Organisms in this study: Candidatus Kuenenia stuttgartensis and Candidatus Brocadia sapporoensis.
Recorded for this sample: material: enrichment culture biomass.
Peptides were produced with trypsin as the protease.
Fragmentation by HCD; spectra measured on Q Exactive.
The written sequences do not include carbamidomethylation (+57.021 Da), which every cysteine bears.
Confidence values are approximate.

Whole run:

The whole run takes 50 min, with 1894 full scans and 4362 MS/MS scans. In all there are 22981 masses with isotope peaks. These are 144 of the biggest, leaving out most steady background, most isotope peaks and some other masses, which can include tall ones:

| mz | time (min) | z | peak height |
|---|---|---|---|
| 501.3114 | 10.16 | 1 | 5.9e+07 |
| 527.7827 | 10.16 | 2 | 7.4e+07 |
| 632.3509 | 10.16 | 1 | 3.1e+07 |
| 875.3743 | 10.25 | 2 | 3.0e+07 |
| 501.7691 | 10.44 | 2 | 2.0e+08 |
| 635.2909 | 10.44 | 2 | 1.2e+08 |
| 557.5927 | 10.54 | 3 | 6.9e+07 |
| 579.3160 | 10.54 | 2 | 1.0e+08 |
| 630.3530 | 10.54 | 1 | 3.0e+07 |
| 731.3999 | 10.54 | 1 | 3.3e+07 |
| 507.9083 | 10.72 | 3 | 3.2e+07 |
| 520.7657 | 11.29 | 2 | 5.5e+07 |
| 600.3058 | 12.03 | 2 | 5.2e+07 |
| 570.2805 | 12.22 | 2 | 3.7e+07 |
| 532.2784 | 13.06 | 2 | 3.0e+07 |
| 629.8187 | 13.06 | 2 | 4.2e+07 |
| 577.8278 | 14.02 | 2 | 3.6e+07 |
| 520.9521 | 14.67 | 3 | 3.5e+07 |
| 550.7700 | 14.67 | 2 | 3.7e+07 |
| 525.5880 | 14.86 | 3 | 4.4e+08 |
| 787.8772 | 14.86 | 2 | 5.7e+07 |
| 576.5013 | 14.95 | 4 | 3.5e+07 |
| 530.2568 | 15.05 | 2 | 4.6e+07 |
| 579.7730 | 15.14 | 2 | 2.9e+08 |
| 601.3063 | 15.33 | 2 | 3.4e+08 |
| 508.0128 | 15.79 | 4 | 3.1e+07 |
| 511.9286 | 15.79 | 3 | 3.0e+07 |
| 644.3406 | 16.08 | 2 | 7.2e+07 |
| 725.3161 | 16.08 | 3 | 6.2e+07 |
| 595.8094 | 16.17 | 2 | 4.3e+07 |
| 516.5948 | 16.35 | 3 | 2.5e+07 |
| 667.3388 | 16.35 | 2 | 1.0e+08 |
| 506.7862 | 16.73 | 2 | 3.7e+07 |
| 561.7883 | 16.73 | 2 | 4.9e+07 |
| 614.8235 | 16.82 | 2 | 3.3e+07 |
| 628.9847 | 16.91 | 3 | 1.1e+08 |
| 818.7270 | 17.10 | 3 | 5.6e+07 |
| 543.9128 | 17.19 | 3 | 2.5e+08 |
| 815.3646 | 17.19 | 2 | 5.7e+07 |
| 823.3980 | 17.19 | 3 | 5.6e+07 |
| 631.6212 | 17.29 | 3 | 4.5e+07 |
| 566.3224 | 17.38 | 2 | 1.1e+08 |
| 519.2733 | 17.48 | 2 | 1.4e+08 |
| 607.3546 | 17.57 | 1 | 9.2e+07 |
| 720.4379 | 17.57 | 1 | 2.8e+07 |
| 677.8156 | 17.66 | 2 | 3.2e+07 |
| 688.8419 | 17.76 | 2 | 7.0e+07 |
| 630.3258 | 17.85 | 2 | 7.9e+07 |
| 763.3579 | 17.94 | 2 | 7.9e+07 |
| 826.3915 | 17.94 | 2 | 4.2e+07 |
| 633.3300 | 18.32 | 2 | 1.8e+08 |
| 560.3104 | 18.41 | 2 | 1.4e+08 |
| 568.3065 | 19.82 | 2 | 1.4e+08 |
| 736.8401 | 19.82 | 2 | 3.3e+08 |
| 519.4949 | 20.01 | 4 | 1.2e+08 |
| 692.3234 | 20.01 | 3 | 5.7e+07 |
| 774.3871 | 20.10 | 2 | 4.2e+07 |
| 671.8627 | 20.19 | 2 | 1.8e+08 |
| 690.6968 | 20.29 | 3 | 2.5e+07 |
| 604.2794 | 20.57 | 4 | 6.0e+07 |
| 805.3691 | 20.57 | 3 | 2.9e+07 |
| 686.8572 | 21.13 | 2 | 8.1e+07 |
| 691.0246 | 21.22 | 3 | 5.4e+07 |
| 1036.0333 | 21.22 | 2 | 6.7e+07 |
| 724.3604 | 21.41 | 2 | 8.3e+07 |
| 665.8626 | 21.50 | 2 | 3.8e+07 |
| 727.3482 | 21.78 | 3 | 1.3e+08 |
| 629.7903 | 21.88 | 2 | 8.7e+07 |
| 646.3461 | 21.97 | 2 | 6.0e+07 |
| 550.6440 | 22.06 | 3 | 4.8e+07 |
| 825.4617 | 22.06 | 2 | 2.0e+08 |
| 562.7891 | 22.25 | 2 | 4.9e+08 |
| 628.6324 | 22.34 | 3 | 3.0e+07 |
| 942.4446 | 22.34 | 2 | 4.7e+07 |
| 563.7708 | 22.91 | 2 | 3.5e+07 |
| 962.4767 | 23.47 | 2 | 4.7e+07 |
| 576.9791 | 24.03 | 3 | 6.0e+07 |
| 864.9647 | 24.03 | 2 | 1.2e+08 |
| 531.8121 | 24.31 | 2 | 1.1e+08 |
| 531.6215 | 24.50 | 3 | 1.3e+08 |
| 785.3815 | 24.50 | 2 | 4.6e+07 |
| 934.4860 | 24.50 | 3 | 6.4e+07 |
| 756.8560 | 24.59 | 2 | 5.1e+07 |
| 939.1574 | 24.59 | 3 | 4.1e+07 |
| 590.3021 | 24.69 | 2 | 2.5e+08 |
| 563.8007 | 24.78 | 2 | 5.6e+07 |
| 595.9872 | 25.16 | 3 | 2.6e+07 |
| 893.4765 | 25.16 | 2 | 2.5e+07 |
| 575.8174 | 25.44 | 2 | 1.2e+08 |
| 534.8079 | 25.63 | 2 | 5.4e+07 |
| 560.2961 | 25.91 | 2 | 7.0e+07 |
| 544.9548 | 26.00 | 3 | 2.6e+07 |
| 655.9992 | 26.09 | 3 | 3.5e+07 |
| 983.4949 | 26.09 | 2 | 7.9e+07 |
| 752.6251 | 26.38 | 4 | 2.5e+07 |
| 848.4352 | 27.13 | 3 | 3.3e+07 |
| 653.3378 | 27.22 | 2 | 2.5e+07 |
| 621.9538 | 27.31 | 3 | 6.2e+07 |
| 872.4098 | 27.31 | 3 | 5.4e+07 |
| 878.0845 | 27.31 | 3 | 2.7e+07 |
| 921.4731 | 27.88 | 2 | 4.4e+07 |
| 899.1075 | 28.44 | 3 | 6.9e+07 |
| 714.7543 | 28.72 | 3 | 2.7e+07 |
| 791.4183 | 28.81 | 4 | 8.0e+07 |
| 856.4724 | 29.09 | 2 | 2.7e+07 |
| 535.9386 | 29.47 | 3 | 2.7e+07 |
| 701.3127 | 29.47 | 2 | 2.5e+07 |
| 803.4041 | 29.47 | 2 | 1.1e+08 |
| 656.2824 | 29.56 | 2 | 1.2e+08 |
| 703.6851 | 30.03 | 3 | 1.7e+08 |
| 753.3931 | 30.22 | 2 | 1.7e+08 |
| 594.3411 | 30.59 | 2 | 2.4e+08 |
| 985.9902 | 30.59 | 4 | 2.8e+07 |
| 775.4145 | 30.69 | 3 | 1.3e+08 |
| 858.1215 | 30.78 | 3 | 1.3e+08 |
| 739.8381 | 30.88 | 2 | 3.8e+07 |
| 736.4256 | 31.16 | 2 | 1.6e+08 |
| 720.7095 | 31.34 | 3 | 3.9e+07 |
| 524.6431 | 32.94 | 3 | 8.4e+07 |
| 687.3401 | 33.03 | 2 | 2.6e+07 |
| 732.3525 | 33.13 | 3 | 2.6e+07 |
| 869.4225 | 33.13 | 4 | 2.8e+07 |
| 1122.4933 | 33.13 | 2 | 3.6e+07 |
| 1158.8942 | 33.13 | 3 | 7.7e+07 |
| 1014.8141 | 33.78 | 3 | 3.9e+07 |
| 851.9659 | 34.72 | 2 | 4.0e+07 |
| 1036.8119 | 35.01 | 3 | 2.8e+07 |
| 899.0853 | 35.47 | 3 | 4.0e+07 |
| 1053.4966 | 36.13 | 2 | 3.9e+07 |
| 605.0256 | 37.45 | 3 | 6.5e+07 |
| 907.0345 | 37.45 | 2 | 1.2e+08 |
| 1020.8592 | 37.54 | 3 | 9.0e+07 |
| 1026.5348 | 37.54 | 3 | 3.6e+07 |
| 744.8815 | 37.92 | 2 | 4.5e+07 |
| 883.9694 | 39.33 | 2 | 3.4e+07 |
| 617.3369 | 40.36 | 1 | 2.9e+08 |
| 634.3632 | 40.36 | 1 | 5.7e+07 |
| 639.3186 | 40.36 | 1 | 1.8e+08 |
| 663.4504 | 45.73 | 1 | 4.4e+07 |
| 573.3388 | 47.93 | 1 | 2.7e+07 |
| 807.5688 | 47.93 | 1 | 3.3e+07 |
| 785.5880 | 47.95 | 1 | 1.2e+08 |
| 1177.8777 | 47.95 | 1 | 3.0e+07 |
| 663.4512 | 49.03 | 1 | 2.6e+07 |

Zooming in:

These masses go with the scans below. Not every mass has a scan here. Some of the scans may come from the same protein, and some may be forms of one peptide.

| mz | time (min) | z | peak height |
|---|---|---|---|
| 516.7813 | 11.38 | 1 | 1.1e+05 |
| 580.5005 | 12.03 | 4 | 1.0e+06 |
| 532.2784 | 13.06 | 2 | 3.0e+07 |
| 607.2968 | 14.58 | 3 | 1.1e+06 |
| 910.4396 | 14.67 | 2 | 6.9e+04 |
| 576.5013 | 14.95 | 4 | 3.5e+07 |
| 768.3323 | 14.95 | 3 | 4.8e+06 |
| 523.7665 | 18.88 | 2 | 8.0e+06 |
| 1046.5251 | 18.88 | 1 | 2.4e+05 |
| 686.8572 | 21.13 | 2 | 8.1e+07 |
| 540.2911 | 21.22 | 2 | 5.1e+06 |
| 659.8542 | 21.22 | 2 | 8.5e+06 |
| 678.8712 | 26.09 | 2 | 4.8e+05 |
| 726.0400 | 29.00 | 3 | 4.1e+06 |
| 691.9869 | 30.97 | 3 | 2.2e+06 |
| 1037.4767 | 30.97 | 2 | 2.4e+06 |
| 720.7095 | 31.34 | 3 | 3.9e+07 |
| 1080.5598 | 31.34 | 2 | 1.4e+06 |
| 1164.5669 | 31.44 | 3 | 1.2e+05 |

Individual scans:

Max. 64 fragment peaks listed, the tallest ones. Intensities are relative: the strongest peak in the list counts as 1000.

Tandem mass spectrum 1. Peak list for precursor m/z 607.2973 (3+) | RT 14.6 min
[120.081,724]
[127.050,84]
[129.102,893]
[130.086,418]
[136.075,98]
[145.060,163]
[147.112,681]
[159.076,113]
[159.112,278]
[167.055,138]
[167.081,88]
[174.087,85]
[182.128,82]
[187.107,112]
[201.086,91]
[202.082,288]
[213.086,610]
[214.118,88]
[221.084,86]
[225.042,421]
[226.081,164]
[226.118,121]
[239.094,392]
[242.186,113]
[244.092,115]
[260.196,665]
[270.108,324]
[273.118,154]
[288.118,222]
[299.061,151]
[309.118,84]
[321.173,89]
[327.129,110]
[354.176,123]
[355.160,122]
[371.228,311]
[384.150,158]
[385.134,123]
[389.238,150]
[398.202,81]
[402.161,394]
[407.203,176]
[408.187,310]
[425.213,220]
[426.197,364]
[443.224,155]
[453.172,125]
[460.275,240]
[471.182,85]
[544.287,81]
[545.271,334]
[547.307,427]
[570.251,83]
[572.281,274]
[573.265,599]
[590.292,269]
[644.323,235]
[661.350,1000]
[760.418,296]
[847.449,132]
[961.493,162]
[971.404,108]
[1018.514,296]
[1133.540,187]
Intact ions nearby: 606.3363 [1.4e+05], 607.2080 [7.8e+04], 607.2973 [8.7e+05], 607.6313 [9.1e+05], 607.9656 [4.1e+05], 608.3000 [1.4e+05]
First choice: QDKAFPN[Deamidated]GGGSVNSAEIK
Match confidence: fairly high
Other contenders: none close
From: Nitrite oxidoreductase subunit C (nrxC, Q1PZD4, Kuenenia stuttgartiensis)
Identified fragments:
| m/z | ion |
|---|---|
| 661.350 | y6 |
| 129.102 | y1-H2O |
| 120.081 | immonium F |
| 147.112 | y1 |
| 260.196 | y2 |
| 213.086 | int. PN[Deamidated] |
| 573.265 | b5-NH3 |
| 547.307 | y5 |
| 130.086 | y1-NH3 |
| 402.161 | int. NSAE |
| 426.197 | b4-NH3 |
| 270.108 | int. PN[Deamidated]G |
| 371.228 | y3-H2O |
| 760.418 | y7 |
| 1018.514 | y11 |
| 202.082 | int. NS |
| 159.112 | int. SV-CO |
| 572.281 | b5-H2O |
| 590.292 | b5 |
| 460.275 | y4 |
| 644.323 | y6-NH3 |
| 288.118 | int. SAE |
| 425.213 | b4-H2O |
| 1133.540 | y12 |
| 226.081 | b2-H2O |
| 145.060 | int. GS |
| 961.493 | y10 |
| 384.150 | int. PN[Deamidated]GGG |
| 443.224 | b4 |
| 273.118 | int. NSA |
| 389.238 | y3 |
| 847.449 | y8 |
| 354.176 | b3-H2O |
| 355.160 | b3-NH3 |
| 244.092 | b2 |
| 242.186 | y2-H2O |
| 159.076 | int. SA |
| 187.107 | int. SV |
| 327.129 | int. PN[Deamidated]GG |
| 201.086 | int. AE |
| 214.118 | int. VN |
| 471.182 | int. PN[Deamidated]GGGS |
| 174.087 | int. NS-CO |
| 127.050 | int. GS-H2O |

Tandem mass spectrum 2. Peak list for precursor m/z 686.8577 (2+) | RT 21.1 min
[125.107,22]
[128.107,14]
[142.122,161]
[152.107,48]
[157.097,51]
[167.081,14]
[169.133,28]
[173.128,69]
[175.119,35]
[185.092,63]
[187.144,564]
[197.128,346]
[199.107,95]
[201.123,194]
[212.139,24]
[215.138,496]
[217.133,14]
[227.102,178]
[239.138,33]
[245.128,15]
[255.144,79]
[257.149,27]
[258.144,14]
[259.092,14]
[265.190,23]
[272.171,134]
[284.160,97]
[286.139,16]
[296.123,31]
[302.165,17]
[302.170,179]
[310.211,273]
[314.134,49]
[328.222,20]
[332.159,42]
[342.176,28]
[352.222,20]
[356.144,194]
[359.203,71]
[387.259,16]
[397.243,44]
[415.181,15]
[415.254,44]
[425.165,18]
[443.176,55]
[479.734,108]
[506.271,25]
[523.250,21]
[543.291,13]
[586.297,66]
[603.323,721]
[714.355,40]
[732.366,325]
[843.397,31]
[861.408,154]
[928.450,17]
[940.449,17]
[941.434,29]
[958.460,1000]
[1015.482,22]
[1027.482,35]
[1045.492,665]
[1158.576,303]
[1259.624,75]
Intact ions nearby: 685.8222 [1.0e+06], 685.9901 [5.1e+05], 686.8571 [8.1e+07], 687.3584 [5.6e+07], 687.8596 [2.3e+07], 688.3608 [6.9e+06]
First choice: ITISPEEPFSPR
Match confidence: high
Other contenders: none close
From: Nitrite oxidoreductase subunit C (nrxC, Q1PZD4, Kuenenia stuttgartiensis)
Identified fragments:
| m/z | ion |
|---|---|
| 958.460 | y8 |
| 603.323 | y5 |
| 1045.492 | y9 |
| 187.144 | a2 |
| 215.138 | b2 |
| 197.128 | b2-H2O |
| 732.366 | y6 |
| 1158.576 | y10 |
| 310.211 | b3-H2O |
| 201.123 | int. IS |
| 356.144 | int. PEE |
| 302.170 | int. TIS |
| 227.102 | int. PE |
| 861.408 | y7 |
| 272.171 | y2 |
| 479.734 | y8^2 |
| 284.160 | int. TIS-H2O |
| 199.107 | int. PE-CO |
| 255.144 | y2-NH3 |
| 1259.624 | y11 |
| 359.203 | y3 |
| 173.128 | int. IS-CO |
| 586.297 | y5-NH3 |
| 185.092 | int. SP |
| 443.176 | int. SPEE |
| 157.097 | int. SP-CO |
| 314.134 | int. SPE |
| 397.243 | b4-H2O |
| 415.254 | b4 |
| 332.159 | int. PFS |
| 714.355 | y6-H2O |
| 1027.482 | y9-H2O |
| 175.119 | y1 |
| 296.123 | int. SPE-H2O |
| 843.397 | y7-H2O |
| 941.434 | y8-NH3 |
| 342.176 | y3-NH3 |
| 506.271 | y4 |
| 523.250 | y9^2 |
| 328.222 | b3 |
| 940.449 | y8-H2O |
| 387.259 | a4 |
| 245.128 | int. PF |
| 217.133 | int. PF-CO |
| 259.092 | int. EE |
| 167.081 | int. SP-H2O |

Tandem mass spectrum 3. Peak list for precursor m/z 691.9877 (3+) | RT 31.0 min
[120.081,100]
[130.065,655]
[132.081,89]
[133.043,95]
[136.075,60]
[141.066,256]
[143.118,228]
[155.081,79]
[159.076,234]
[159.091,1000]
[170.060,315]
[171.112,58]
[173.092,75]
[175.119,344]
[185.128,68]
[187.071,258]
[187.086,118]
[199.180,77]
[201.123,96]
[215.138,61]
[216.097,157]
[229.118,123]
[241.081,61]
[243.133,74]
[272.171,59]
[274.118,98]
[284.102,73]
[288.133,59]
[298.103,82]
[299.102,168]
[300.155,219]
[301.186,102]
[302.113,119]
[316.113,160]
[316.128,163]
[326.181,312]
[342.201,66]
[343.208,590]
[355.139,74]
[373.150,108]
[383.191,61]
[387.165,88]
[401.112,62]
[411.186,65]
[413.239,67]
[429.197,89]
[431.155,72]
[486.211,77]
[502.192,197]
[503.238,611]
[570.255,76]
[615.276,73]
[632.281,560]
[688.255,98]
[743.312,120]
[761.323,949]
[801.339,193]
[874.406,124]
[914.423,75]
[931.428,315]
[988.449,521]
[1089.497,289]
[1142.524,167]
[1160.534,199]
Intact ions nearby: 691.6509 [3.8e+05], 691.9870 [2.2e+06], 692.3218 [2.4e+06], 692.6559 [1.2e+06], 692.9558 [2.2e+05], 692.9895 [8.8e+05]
First choice: ADWEADLLATGGIEECPAR
Match confidence: high
Other contenders: none close
From: Nitrite oxidoreductase subunit C (nrxC, Q1PZD4, Kuenenia stuttgartiensis)
Identified fragments:
| m/z | ion |
|---|---|
| 159.091 | immonium W |
| 761.323 | y6 |
| 503.238 | y4 |
| 343.208 | y3 |
| 632.281 | y5 |
| 988.449 | y9 |
| 175.119 | y1 |
| 931.428 | y8 |
| 326.181 | y3-NH3 |
| 1089.497 | y10 |
| 187.071 | b2 |
| 159.076 | a2 |
| 143.118 | int. GI-CO |
| 300.155 | int. ADL |
| 1160.534 | y11 |
| 502.192 | b4 |
| 801.339 | b7 |
| 1142.524 | y11-H2O |
| 316.128 | int. WE |
| 316.113 | int. EAD |
| 216.097 | int. TGG |
| 874.406 | y7 |
| 229.118 | int. DL |
| 743.312 | y6-H2O |
| 302.113 | int. DW |
| 373.150 | b3 |
| 274.118 | int. DW-CO |
| 688.255 | b6 |
| 201.123 | int. DL-CO |
| 133.043 | immonium C(cam) |
| 429.197 | y7-NH3^2 |
| 387.165 | int. WEA |
| 298.103 | int. EAD-H2O |
| 155.081 | int. AT-H2O |
| 486.211 | y4-NH3 |
| 173.092 | int. AT |
| 914.423 | b8 |
| 243.133 | int. IE |
| 355.139 | b3-H2O |
| 431.155 | int. DWE |
| 185.128 | int. LA |
| 413.239 | int. ADLL |
| 342.201 | int. DLL |
| 215.138 | int. IE-CO |
| 288.133 | int. WE-CO |
| 171.112 | int. GI |

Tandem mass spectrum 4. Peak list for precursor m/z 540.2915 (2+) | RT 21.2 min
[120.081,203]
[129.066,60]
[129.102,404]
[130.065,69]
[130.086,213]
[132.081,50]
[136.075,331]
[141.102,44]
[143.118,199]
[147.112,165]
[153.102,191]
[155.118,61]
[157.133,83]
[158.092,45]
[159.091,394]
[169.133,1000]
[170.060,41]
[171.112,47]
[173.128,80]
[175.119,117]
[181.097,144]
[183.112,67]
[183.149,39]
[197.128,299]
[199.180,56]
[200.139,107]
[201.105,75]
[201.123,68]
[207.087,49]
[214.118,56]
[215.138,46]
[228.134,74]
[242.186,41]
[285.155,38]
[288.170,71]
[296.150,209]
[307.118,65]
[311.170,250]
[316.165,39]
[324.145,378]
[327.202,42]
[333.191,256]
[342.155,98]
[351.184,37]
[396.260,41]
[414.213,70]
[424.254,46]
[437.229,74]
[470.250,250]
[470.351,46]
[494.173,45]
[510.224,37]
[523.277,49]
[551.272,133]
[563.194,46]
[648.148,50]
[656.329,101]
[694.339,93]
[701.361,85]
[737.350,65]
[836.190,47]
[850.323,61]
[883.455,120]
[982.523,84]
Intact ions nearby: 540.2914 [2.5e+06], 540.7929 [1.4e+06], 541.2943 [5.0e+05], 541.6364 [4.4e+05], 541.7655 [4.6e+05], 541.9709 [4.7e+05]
First choice: PVNLWHWK
Match confidence: high
Other contenders: none close
From: Nitrite oxidoreductase subunit C (nrxC, Q1PZD4, Kuenenia stuttgartiensis)
Identified fragments:
| m/z | ion |
|---|---|
| 169.133 | a2 |
| 129.102 | y1-H2O |
| 159.091 | immonium W |
| 324.145 | int. WH |
| 197.128 | b2 |
| 333.191 | y2 |
| 311.170 | b3 |
| 470.250 | y3 |
| 130.086 | y1-NH3 |
| 296.150 | int. WH-CO |
| 147.112 | y1 |
| 551.272 | int. NLWH |
| 883.455 | y6 |
| 200.139 | int. NL-CO |
| 656.329 | y4 |
| 982.523 | y7 |
| 228.134 | int. NL |
| 437.229 | int. LWH |
| 414.213 | int. NLW |
| 214.118 | int. VN |
| 424.254 | b4 |
| 327.202 | int. VNL |
| 396.260 | a4 |
| 316.165 | y2-NH3 |
| 510.224 | int. WHW |

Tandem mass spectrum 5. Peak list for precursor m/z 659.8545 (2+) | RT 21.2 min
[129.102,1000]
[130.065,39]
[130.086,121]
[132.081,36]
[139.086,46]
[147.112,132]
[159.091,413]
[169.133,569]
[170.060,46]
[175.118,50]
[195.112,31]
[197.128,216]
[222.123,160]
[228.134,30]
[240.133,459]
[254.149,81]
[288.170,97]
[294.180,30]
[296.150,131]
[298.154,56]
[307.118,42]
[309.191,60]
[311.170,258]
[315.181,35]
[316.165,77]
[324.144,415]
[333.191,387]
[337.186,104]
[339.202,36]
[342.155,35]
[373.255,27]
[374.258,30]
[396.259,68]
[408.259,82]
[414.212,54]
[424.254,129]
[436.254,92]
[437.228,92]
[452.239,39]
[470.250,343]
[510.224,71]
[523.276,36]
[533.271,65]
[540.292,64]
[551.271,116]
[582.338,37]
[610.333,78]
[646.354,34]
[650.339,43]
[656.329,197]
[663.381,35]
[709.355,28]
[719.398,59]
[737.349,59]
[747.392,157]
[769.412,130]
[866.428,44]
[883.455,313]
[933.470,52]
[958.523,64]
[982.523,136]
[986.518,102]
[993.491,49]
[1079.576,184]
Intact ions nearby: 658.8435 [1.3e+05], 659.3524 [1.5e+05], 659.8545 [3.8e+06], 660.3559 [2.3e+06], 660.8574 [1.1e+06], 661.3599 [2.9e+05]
Relative to scan 4, this peptide measures about 239.13 Da heavier. Shared peaks include that scan's y1, y2, y3, y4, y6 and y7. Shifted by that mass: scan 4's b2 to 436.254 (b4 here), b4 to 663.381 (b6 here).
First choice: [Gln->pyro-Glu]-QKPVNLWHWK
Match confidence: high
Other contenders: none close
From: Nitrite oxidoreductase subunit C (nrxC, Q1PZD4, Kuenenia stuttgartiensis)
Identified fragments:
| m/z | ion |
|---|---|
| 129.102 | y1-H2O |
| 169.133 | int. PV-CO |
| 240.133 | b2 |
| 324.144 | int. WH |
| 159.091 | immonium W |
| 333.191 | y2 |
| 470.250 | y3 |
| 883.455 | y6 |
| 311.170 | int. PVN |
| 197.128 | int. PV |
| 656.329 | y4 |
| 1079.576 | y8 |
| 222.123 | b2-H2O |
| 747.392 | int. PVNLWH |
| 982.523 | y7 |
| 147.112 | y1 |
| 296.150 | int. WH-CO |
| 769.412 | y5 |
| 424.254 | int. PVNL |
| 130.086 | y1-NH3 |
| 551.271 | int. NLWH |
| 337.186 | b3 |
| 986.518 | b8 |
| 437.228 | int. LWH |
| 436.254 | b4 |
| 408.259 | a4 |
| 610.333 | int. PVNLW |
| 316.165 | y2-NH3 |
| 510.224 | int. WHW |
| 533.271 | b5-NH3 |
| 540.292 | y8^2 |
| 958.523 | a8 |
| 309.191 | a3 |
| 414.212 | int. NLW |
| 866.428 | y6-NH3 |
| 452.239 | y3-H2O |
| 315.181 | y2-H2O |
| 663.381 | b6 |
| 646.354 | b6-NH3 |
| 228.134 | int. NL |

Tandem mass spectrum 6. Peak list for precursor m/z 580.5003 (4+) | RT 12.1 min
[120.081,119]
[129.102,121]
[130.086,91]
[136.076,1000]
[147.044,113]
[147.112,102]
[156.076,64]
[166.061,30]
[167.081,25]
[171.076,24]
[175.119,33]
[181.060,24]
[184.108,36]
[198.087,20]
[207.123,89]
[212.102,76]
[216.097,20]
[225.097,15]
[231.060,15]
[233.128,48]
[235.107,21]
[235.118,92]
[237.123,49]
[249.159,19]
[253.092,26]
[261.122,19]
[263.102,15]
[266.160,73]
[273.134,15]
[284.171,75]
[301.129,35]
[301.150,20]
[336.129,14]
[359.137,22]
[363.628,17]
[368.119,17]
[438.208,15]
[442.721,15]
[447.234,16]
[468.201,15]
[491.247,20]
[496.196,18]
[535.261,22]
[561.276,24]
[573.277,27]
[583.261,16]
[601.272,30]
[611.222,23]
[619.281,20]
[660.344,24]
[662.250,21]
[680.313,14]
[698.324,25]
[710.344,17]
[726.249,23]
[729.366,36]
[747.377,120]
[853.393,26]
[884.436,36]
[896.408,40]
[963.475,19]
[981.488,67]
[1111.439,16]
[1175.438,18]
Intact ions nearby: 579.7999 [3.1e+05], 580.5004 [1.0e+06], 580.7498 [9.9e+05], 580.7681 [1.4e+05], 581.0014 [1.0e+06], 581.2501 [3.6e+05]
First choice: YPNM[Oxidation]HDDFSTNPHSVNYHK
Match confidence: high
Other contenders: none close
From: Nitrite oxidoreductase subunit C (nrxC, Q1PZD4, Kuenenia stuttgartiensis)
Identified fragments:
| m/z | ion |
|---|---|
| 136.076 | immonium Y |
| 129.102 | y1-H2O |
| 747.377 | y6 |
| 120.081 | immonium F |
| 147.112 | y1 |
| 235.118 | int. PH |
| 130.086 | y1-NH3 |
| 207.123 | int. PH-CO |
| 212.102 | int. PN |
| 284.171 | y2 |
| 266.160 | y2-H2O |
| 981.488 | y8 |
| 233.128 | a2 |
| 729.366 | y6-H2O |
| 184.108 | int. PN-CO |
| 884.436 | y7 |
| 301.129 | int. YH |
| 253.092 | int. HD |
| 698.324 | int. PHSVNY |
| 660.344 | y5 |
| 561.276 | y4 |
| 726.249 | int. PNM[Oxidation]HDD |
| 611.222 | int. PNM[Oxidation]HD |
| 359.137 | int. PNM[Oxidation] |
| 535.261 | int. PHSVN |
| 235.107 | int. FS |
| 198.087 | int. TN-H2O |
| 301.150 | int. SVN |
| 216.097 | int. TN |
| 491.247 | y8^2 |
| 261.122 | b2 |
| 963.475 | y8-H2O |
| 496.196 | int. PNM[Oxidation]H |
| 368.119 | int. HDD |
| 447.234 | y3 |
| 438.208 | int. HSVN |
| 225.097 | int. HS |
| 442.721 | y7^2 |
| 231.060 | int. DD |
| 273.134 | int. YH-CO |
| 263.102 | int. DF |

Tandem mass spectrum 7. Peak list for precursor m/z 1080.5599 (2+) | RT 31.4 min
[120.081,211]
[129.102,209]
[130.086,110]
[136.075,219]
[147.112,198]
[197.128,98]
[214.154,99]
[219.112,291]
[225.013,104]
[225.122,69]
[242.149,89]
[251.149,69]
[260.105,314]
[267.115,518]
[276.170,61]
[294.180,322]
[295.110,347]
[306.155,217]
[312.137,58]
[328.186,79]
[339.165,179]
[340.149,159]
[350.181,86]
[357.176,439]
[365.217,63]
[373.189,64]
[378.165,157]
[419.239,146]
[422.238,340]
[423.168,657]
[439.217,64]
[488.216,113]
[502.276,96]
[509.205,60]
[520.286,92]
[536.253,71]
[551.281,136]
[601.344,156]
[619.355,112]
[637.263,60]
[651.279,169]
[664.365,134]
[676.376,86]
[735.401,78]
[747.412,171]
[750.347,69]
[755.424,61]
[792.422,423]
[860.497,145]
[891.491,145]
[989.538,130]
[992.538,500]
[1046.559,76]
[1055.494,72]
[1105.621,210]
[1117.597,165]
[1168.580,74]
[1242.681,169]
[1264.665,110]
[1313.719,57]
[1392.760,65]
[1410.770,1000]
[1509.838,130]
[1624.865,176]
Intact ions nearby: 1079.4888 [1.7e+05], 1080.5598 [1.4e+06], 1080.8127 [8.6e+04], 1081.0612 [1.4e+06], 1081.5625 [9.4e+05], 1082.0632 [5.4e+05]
First choice: YMQIDVPAHITVGALEGAFK
Match confidence: high
Other contenders: none close
From: Nitrite oxidoreductase subunit C (nrxC, Q1PZD4, Kuenenia stuttgartiensis)
Identified fragments:
| m/z | ion |
|---|---|
| 1410.770 | y14 |
| 423.168 | b3 |
| 267.115 | a2 |
| 992.538 | y10 |
| 357.176 | int. QID |
| 792.422 | y8 |
| 295.110 | b2 |
| 422.238 | y4 |
| 294.180 | y2 |
| 260.105 | int. MQ |
| 219.112 | int. AF |
| 136.075 | immonium Y |
| 306.155 | int. PAH |
| 120.081 | immonium F |
| 1105.621 | y11 |
| 129.102 | y1-H2O |
| 147.112 | y1 |
| 1624.865 | y16 |
| 651.279 | b5 |
| 1242.681 | y12 |
| 419.239 | int. PAHI |
| 891.491 | y9 |
| 551.281 | y5 |
| 664.365 | y6 |
| 1509.838 | y15 |
| 488.216 | int. MQID |
| 619.355 | int. PAHITV |
| 130.086 | y1-NH3 |
| 214.154 | int. QI-CO |
| 197.128 | int. VP |
| 520.286 | int. PAHIT |
| 242.149 | int. QI |
| 328.186 | int. IDV |
| 735.401 | y7 |
| 1168.580 | b10 |
| 1055.494 | b9 |
| 536.253 | b4 |
| 750.347 | b6 |
| 251.149 | int. HI |
| 1392.760 | y14-H2O |
| 373.189 | int. MQI |
| 365.217 | y3 |
| 276.170 | y2-H2O |
| 755.424 | y15^2 |
| 1313.719 | y13 |

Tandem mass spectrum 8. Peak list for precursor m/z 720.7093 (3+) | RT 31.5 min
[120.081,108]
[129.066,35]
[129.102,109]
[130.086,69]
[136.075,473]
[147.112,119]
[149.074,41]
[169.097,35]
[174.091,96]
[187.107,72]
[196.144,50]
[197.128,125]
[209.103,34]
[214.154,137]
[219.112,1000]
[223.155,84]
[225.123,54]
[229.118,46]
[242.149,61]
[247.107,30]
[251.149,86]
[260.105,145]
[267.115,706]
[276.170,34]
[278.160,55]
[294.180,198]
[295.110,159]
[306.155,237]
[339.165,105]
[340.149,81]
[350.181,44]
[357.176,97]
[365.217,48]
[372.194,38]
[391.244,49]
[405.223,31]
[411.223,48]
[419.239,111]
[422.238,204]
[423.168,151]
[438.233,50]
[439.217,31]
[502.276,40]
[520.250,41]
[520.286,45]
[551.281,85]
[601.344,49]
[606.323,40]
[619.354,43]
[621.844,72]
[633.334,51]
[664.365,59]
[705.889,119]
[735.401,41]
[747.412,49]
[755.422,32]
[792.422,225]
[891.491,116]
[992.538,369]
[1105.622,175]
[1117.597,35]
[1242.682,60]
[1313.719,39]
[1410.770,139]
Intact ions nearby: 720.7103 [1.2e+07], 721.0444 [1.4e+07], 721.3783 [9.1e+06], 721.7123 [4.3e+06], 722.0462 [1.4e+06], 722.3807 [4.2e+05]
Same neutral mass as scan 7, at another charge and at about the same time. Shared peaks include scan 7's y8, y9, y10, y11, y12, y13, y14 and y15^2.
First choice: YMQIDVPAHITVGALEGAFK
Match confidence: high
Other contenders: none close
From: Nitrite oxidoreductase subunit C (nrxC, Q1PZD4, Kuenenia stuttgartiensis)
Identified fragments:
| m/z | ion |
|---|---|
| 219.112 | int. AF |
| 267.115 | a2 |
| 136.075 | immonium Y |
| 992.538 | y10 |
| 306.155 | int. PAH |
| 792.422 | y8 |
| 422.238 | y4 |
| 294.180 | y2 |
| 1105.622 | y11 |
| 295.110 | b2 |
| 423.168 | b3 |
| 260.105 | int. MQ |
| 1410.770 | y14 |
| 214.154 | int. QI-CO |
| 197.128 | int. VP |
| 147.112 | y1 |
| 705.889 | y14^2 |
| 891.491 | y9 |
| 419.239 | int. PAHI |
| 129.102 | y1-H2O |
| 120.081 | immonium F |
| 357.176 | int. QID |
| 251.149 | int. HI |
| 551.281 | y5 |
| 223.155 | int. HI-CO |
| 621.844 | y12^2 |
| 130.086 | y1-NH3 |
| 242.149 | int. QI |
| 1242.682 | y12 |
| 664.365 | y6 |
| 365.217 | y3 |
| 229.118 | int. ID |
| 520.286 | int. PAHIT |
| 619.354 | int. PAHITV |
| 735.401 | y7 |
| 1313.719 | y13 |
| 169.097 | int. PA |
| 129.066 | int. GA |
| 209.103 | int. AH |
| 276.170 | y2-H2O |
| 755.422 | y15^2 |
| 405.223 | int. VPAH |

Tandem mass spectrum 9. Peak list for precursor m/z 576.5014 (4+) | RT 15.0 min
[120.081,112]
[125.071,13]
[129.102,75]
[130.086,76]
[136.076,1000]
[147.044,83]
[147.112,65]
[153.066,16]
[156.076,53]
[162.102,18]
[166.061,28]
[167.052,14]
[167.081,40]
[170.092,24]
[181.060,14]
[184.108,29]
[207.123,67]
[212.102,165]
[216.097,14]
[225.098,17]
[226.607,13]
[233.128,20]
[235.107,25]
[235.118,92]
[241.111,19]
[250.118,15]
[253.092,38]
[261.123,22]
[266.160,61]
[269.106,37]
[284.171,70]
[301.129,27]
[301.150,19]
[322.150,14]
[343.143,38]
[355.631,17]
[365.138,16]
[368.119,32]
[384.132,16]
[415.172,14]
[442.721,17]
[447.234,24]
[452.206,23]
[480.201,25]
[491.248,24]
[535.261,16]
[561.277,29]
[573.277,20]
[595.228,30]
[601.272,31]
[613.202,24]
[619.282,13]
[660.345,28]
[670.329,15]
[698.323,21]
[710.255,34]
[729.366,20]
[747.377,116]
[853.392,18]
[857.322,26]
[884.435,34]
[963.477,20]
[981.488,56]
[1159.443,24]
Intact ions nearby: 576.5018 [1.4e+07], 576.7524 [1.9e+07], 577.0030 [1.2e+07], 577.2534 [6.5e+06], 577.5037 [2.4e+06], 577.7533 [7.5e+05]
Compared with scan 6, the neutral mass is about 16.00 Da lighter. Shared peaks include that scan's y3, y4, y5, y6, y7, y7^2, y8 and y8^2.
First choice: YPNMHDDFSTNPHSVNYHK
Match confidence: high
Other contenders: none close
From: Nitrite oxidoreductase subunit C (nrxC, Q1PZD4, Kuenenia stuttgartiensis)
Identified fragments:
| m/z | ion |
|---|---|
| 136.076 | immonium Y |
| 212.102 | int. PN |
| 747.377 | y6 |
| 120.081 | immonium F |
| 235.118 | int. PH |
| 130.086 | y1-NH3 |
| 129.102 | y1-H2O |
| 284.171 | y2 |
| 207.123 | int. PH-CO |
| 147.112 | y1 |
| 266.160 | y2-H2O |
| 981.488 | y8 |
| 253.092 | int. HD |
| 343.143 | int. PNM |
| 269.106 | int. MH |
| 884.435 | y7 |
| 710.255 | int. PNMHDD |
| 368.119 | int. HDD |
| 595.228 | int. PNMHD |
| 561.277 | y4 |
| 184.108 | int. PN-CO |
| 660.345 | y5 |
| 301.129 | int. YH |
| 235.107 | int. FS |
| 480.201 | int. PNMH |
| 491.248 | y8^2 |
| 447.234 | y3 |
| 261.123 | b2 |
| 698.323 | int. PHSVNY |
| 729.366 | y6-H2O |
| 963.477 | y8-H2O |
| 233.128 | a2 |
| 241.111 | int. MH-CO |
| 301.150 | int. SVN |
| 225.098 | int. HS |
| 442.721 | y7^2 |
| 384.132 | int. MHD |
| 535.261 | int. PHSVN |
| 216.097 | int. TN |
| 322.150 | int. PHS |
| 415.172 | int. NYH |

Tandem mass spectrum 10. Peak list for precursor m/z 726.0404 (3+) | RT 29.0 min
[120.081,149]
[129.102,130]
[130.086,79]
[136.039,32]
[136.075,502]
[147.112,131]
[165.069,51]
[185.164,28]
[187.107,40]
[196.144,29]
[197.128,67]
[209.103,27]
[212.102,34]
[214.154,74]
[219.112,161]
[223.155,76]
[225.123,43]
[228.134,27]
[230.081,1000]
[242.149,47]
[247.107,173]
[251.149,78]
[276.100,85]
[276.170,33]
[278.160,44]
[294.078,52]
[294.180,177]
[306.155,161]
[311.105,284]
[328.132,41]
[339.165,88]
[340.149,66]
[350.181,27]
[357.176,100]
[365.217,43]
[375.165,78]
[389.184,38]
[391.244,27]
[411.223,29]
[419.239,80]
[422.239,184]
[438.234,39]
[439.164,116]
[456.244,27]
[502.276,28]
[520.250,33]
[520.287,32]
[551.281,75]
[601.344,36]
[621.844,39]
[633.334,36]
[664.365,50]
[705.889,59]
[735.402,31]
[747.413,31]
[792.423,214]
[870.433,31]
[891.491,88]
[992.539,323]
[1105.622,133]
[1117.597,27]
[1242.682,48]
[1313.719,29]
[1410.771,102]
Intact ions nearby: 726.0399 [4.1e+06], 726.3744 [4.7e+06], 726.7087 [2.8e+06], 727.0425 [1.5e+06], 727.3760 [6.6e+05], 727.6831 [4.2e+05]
Compared with scan 8, the neutral mass is about 15.99 Da heavier. Shared peaks include scan 8's y9, y10, y11, y12, y12^2, y13, y14 and y14^2. Moved by the same mass: that scan's b2 to 311.105, b3 to 439.164.
First choice: YM[Oxidation]QIDVPAHITVGALEGAFK
Match confidence: high
Other contenders: none close
From: Nitrite oxidoreductase subunit C (nrxC, Q1PZD4, Kuenenia stuttgartiensis)
Identified fragments:
| m/z | ion |
|---|---|
| 136.075 | immonium Y |
| 992.539 | y10 |
| 311.105 | b2 |
| 792.423 | y8 |
| 422.239 | y4 |
| 294.180 | y2 |
| 247.107 | b2-CH4SO |
| 219.112 | int. AF |
| 306.155 | int. PAH |
| 120.081 | immonium F |
| 1105.622 | y11 |
| 147.112 | y1 |
| 129.102 | y1-H2O |
| 439.164 | b3 |
| 1410.771 | y14 |
| 357.176 | int. QID |
| 891.491 | y9 |
| 276.100 | int. M[Oxidation]Q |
| 419.239 | int. PAHI |
| 130.086 | y1-NH3 |
| 251.149 | int. HI |
| 375.165 | b3-CH4SO |
| 223.155 | int. HI-CO |
| 551.281 | y5 |
| 214.154 | int. QI-CO |
| 197.128 | int. VP |
| 705.889 | y14^2 |
| 664.365 | y6 |
| 1242.682 | y12 |
| 242.149 | int. QI |
| 365.217 | y3 |
| 621.844 | y12^2 |
| 389.184 | int. M[Oxidation]QI |
| 276.170 | y2-H2O |
| 520.287 | int. PAHIT |
| 870.433 | b8-CH4SO |
| 735.402 | y7 |
| 1313.719 | y13 |
| 228.134 | int. VGA |
| 209.103 | int. AH |
| 456.244 | int. QIDV |

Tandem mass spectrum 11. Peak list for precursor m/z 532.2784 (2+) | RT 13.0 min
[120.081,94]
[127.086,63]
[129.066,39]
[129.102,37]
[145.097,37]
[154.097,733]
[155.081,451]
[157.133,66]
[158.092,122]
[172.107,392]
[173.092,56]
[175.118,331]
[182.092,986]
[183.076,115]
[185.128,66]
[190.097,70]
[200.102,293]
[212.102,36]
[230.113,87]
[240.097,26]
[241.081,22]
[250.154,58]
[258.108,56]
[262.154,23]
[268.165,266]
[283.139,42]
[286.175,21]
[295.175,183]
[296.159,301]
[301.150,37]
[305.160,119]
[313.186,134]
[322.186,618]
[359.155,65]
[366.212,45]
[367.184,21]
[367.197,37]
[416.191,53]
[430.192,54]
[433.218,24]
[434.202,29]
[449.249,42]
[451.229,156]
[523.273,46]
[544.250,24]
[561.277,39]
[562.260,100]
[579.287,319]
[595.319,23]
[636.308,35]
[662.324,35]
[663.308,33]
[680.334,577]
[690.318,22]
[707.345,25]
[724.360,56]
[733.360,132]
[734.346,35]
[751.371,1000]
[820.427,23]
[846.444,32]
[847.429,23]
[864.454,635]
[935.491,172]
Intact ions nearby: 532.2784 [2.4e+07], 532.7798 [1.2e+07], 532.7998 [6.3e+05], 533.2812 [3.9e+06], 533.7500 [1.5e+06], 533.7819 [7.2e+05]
First choice: QAIATQEFR
Match confidence: high
Other contenders: none close
From: Nitrite oxidoreductase subunit C (nrxC, Q1PZD4, Kuenenia stuttgartiensis)
Identified fragments:
| m/z | ion |
|---|---|
| 751.371 | y6 |
| 182.092 | b2-H2O |
| 864.454 | y7 |
| 322.186 | y2 |
| 680.334 | y5 |
| 155.081 | int. AT-H2O |
| 172.107 | a2 |
| 175.118 | y1 |
| 579.287 | y4 |
| 296.159 | b3-NH3 |
| 200.102 | b2 |
| 268.165 | int. IAT-H2O |
| 295.175 | b3-H2O |
| 935.491 | y8 |
| 451.229 | y3 |
| 313.186 | b3 |
| 733.360 | y6-H2O |
| 158.092 | y1-NH3 |
| 305.160 | y2-NH3 |
| 183.076 | b2-NH3 |
| 562.260 | y4-NH3 |
| 120.081 | immonium F |
| 230.113 | int. TQ |
| 157.133 | int. AI-CO |
| 185.128 | int. AI |
| 359.155 | int. TQE |
| 258.108 | int. QE |
| 173.092 | int. AT |
| 724.360 | b7-H2O |
| 430.192 | int. ATQE |
| 523.273 | precursor-H2O^2 |
| 366.212 | b4-H2O |
| 283.139 | int. ATQ-H2O |
| 561.277 | y4-H2O |
| 145.097 | int. AT-CO |
| 301.150 | int. ATQ |
| 367.197 | b4-NH3 |
| 212.102 | int. TQ-H2O |
| 734.346 | y6-NH3 |
| 662.324 | y5-H2O |
| 663.308 | y5-NH3 |
| 846.444 | y7-H2O |
| 434.202 | y3-NH3 |
| 240.097 | int. QE-H2O |
| 433.218 | y3-H2O |
| 847.429 | y7-NH3 |
| 595.319 | b6-H2O |
| 286.175 | int. IAT |
| 367.184 | y6-H2O^2 |

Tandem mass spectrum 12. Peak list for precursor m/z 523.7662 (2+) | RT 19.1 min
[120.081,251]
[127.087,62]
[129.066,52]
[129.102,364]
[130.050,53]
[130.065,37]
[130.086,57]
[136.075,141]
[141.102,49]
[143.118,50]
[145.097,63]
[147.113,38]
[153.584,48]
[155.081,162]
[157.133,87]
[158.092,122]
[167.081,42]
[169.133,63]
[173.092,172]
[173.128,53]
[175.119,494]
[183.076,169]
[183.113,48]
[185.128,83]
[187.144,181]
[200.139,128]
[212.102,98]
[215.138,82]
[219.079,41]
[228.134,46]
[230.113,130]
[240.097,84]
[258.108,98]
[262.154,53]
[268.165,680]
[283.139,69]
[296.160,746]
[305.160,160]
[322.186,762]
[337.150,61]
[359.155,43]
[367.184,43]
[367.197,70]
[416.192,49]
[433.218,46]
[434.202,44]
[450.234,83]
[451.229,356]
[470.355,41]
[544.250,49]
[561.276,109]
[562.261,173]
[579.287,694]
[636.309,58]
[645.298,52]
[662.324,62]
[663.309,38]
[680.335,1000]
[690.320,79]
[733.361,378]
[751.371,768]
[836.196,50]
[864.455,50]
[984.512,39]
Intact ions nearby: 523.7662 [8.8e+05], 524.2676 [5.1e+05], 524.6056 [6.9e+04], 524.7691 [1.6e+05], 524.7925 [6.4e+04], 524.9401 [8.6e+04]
Against scan 11, the neutral mass is about 17.02 Da lighter. The peaks in common include scan 11's y1, y2, y3, y4, y5, y6 and y7. Shifted by that mass: scan 11's b2 to 183.076, b3 to 296.160.
First choice: [Gln->pyro-Glu]-QAIATQEFR
Match confidence: high
Other contenders: none close
From: Nitrite oxidoreductase subunit C (nrxC, Q1PZD4, Kuenenia stuttgartiensis)
Identified fragments:
| m/z | ion |
|---|---|
| 680.335 | y5 |
| 751.371 | y6 |
| 322.186 | y2 |
| 296.160 | b3 |
| 579.287 | y4 |
| 268.165 | a3 |
| 175.119 | y1 |
| 733.361 | y6-H2O |
| 451.229 | y3 |
| 120.081 | immonium F |
| 562.261 | y4-NH3 |
| 173.092 | int. AT |
| 183.076 | b2 |
| 155.081 | a2 |
| 305.160 | y2-NH3 |
| 230.113 | int. TQ |
| 158.092 | y1-NH3 |
| 561.276 | y4-H2O |
| 212.102 | int. TQ-H2O |
| 258.108 | int. QE |
| 157.133 | int. AI-CO |
| 240.097 | int. QE-H2O |
| 450.234 | b5-H2O |
| 185.128 | int. AI |
| 367.197 | b4 |
| 145.097 | int. AT-CO |
| 662.324 | y5-H2O |
| 864.455 | y7 |
| 433.218 | y3-H2O |
| 434.202 | y3-NH3 |
| 367.184 | y6-H2O^2 |
| 359.155 | int. TQE |
| 663.309 | y5-NH3 |

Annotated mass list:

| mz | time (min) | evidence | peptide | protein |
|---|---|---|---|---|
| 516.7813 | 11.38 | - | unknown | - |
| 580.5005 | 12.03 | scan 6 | YPNM[Oxidation]HDDFSTNPHSVNYHK | nrxC |
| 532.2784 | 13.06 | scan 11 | QAIATQEFR | nrxC |
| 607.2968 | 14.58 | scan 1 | QDKAFPN[Deamidated]GGGSVNSAEIK | nrxC |
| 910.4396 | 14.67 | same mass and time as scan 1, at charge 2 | QDKAFPN[Deamidated]GGGSVNSAEIK | nrxC |
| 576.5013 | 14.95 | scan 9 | YPNMHDDFSTNPHSVNYHK | nrxC |
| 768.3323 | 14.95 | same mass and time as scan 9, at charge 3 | YPNMHDDFSTNPHSVNYHK | nrxC |
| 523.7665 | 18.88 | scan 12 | [Gln->pyro-Glu]-QAIATQEFR | nrxC |
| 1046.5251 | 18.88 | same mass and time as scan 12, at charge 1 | [Gln->pyro-Glu]-QAIATQEFR | nrxC |
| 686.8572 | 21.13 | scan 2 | ITISPEEPFSPR | nrxC |
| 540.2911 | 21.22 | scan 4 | PVNLWHWK | nrxC |
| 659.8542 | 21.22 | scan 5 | [Gln->pyro-Glu]-QKPVNLWHWK | nrxC |
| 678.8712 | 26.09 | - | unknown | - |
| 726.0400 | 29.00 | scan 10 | YM[Oxidation]QIDVPAHITVGALEGAFK | nrxC |
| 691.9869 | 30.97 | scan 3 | ADWEADLLATGGIEECPAR | nrxC |
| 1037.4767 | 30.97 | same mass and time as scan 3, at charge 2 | ADWEADLLATGGIEECPAR | nrxC |
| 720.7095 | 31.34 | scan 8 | YMQIDVPAHITVGALEGAFK | nrxC |
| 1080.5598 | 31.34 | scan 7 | YMQIDVPAHITVGALEGAFK | nrxC |
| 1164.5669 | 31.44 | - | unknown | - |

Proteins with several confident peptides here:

- Scans 1, 2, 3, 4, 5, 6, 7, 8, 9, 10, 11 and 12: 8 peptides of Nitrite oxidoreductase subunit C (nrxC, Q1PZD4, Kuenenia stuttgartiensis). These scans cover residues 53-72, 84-101, 123-131, 143-154 and 159-206 of its 322 residues.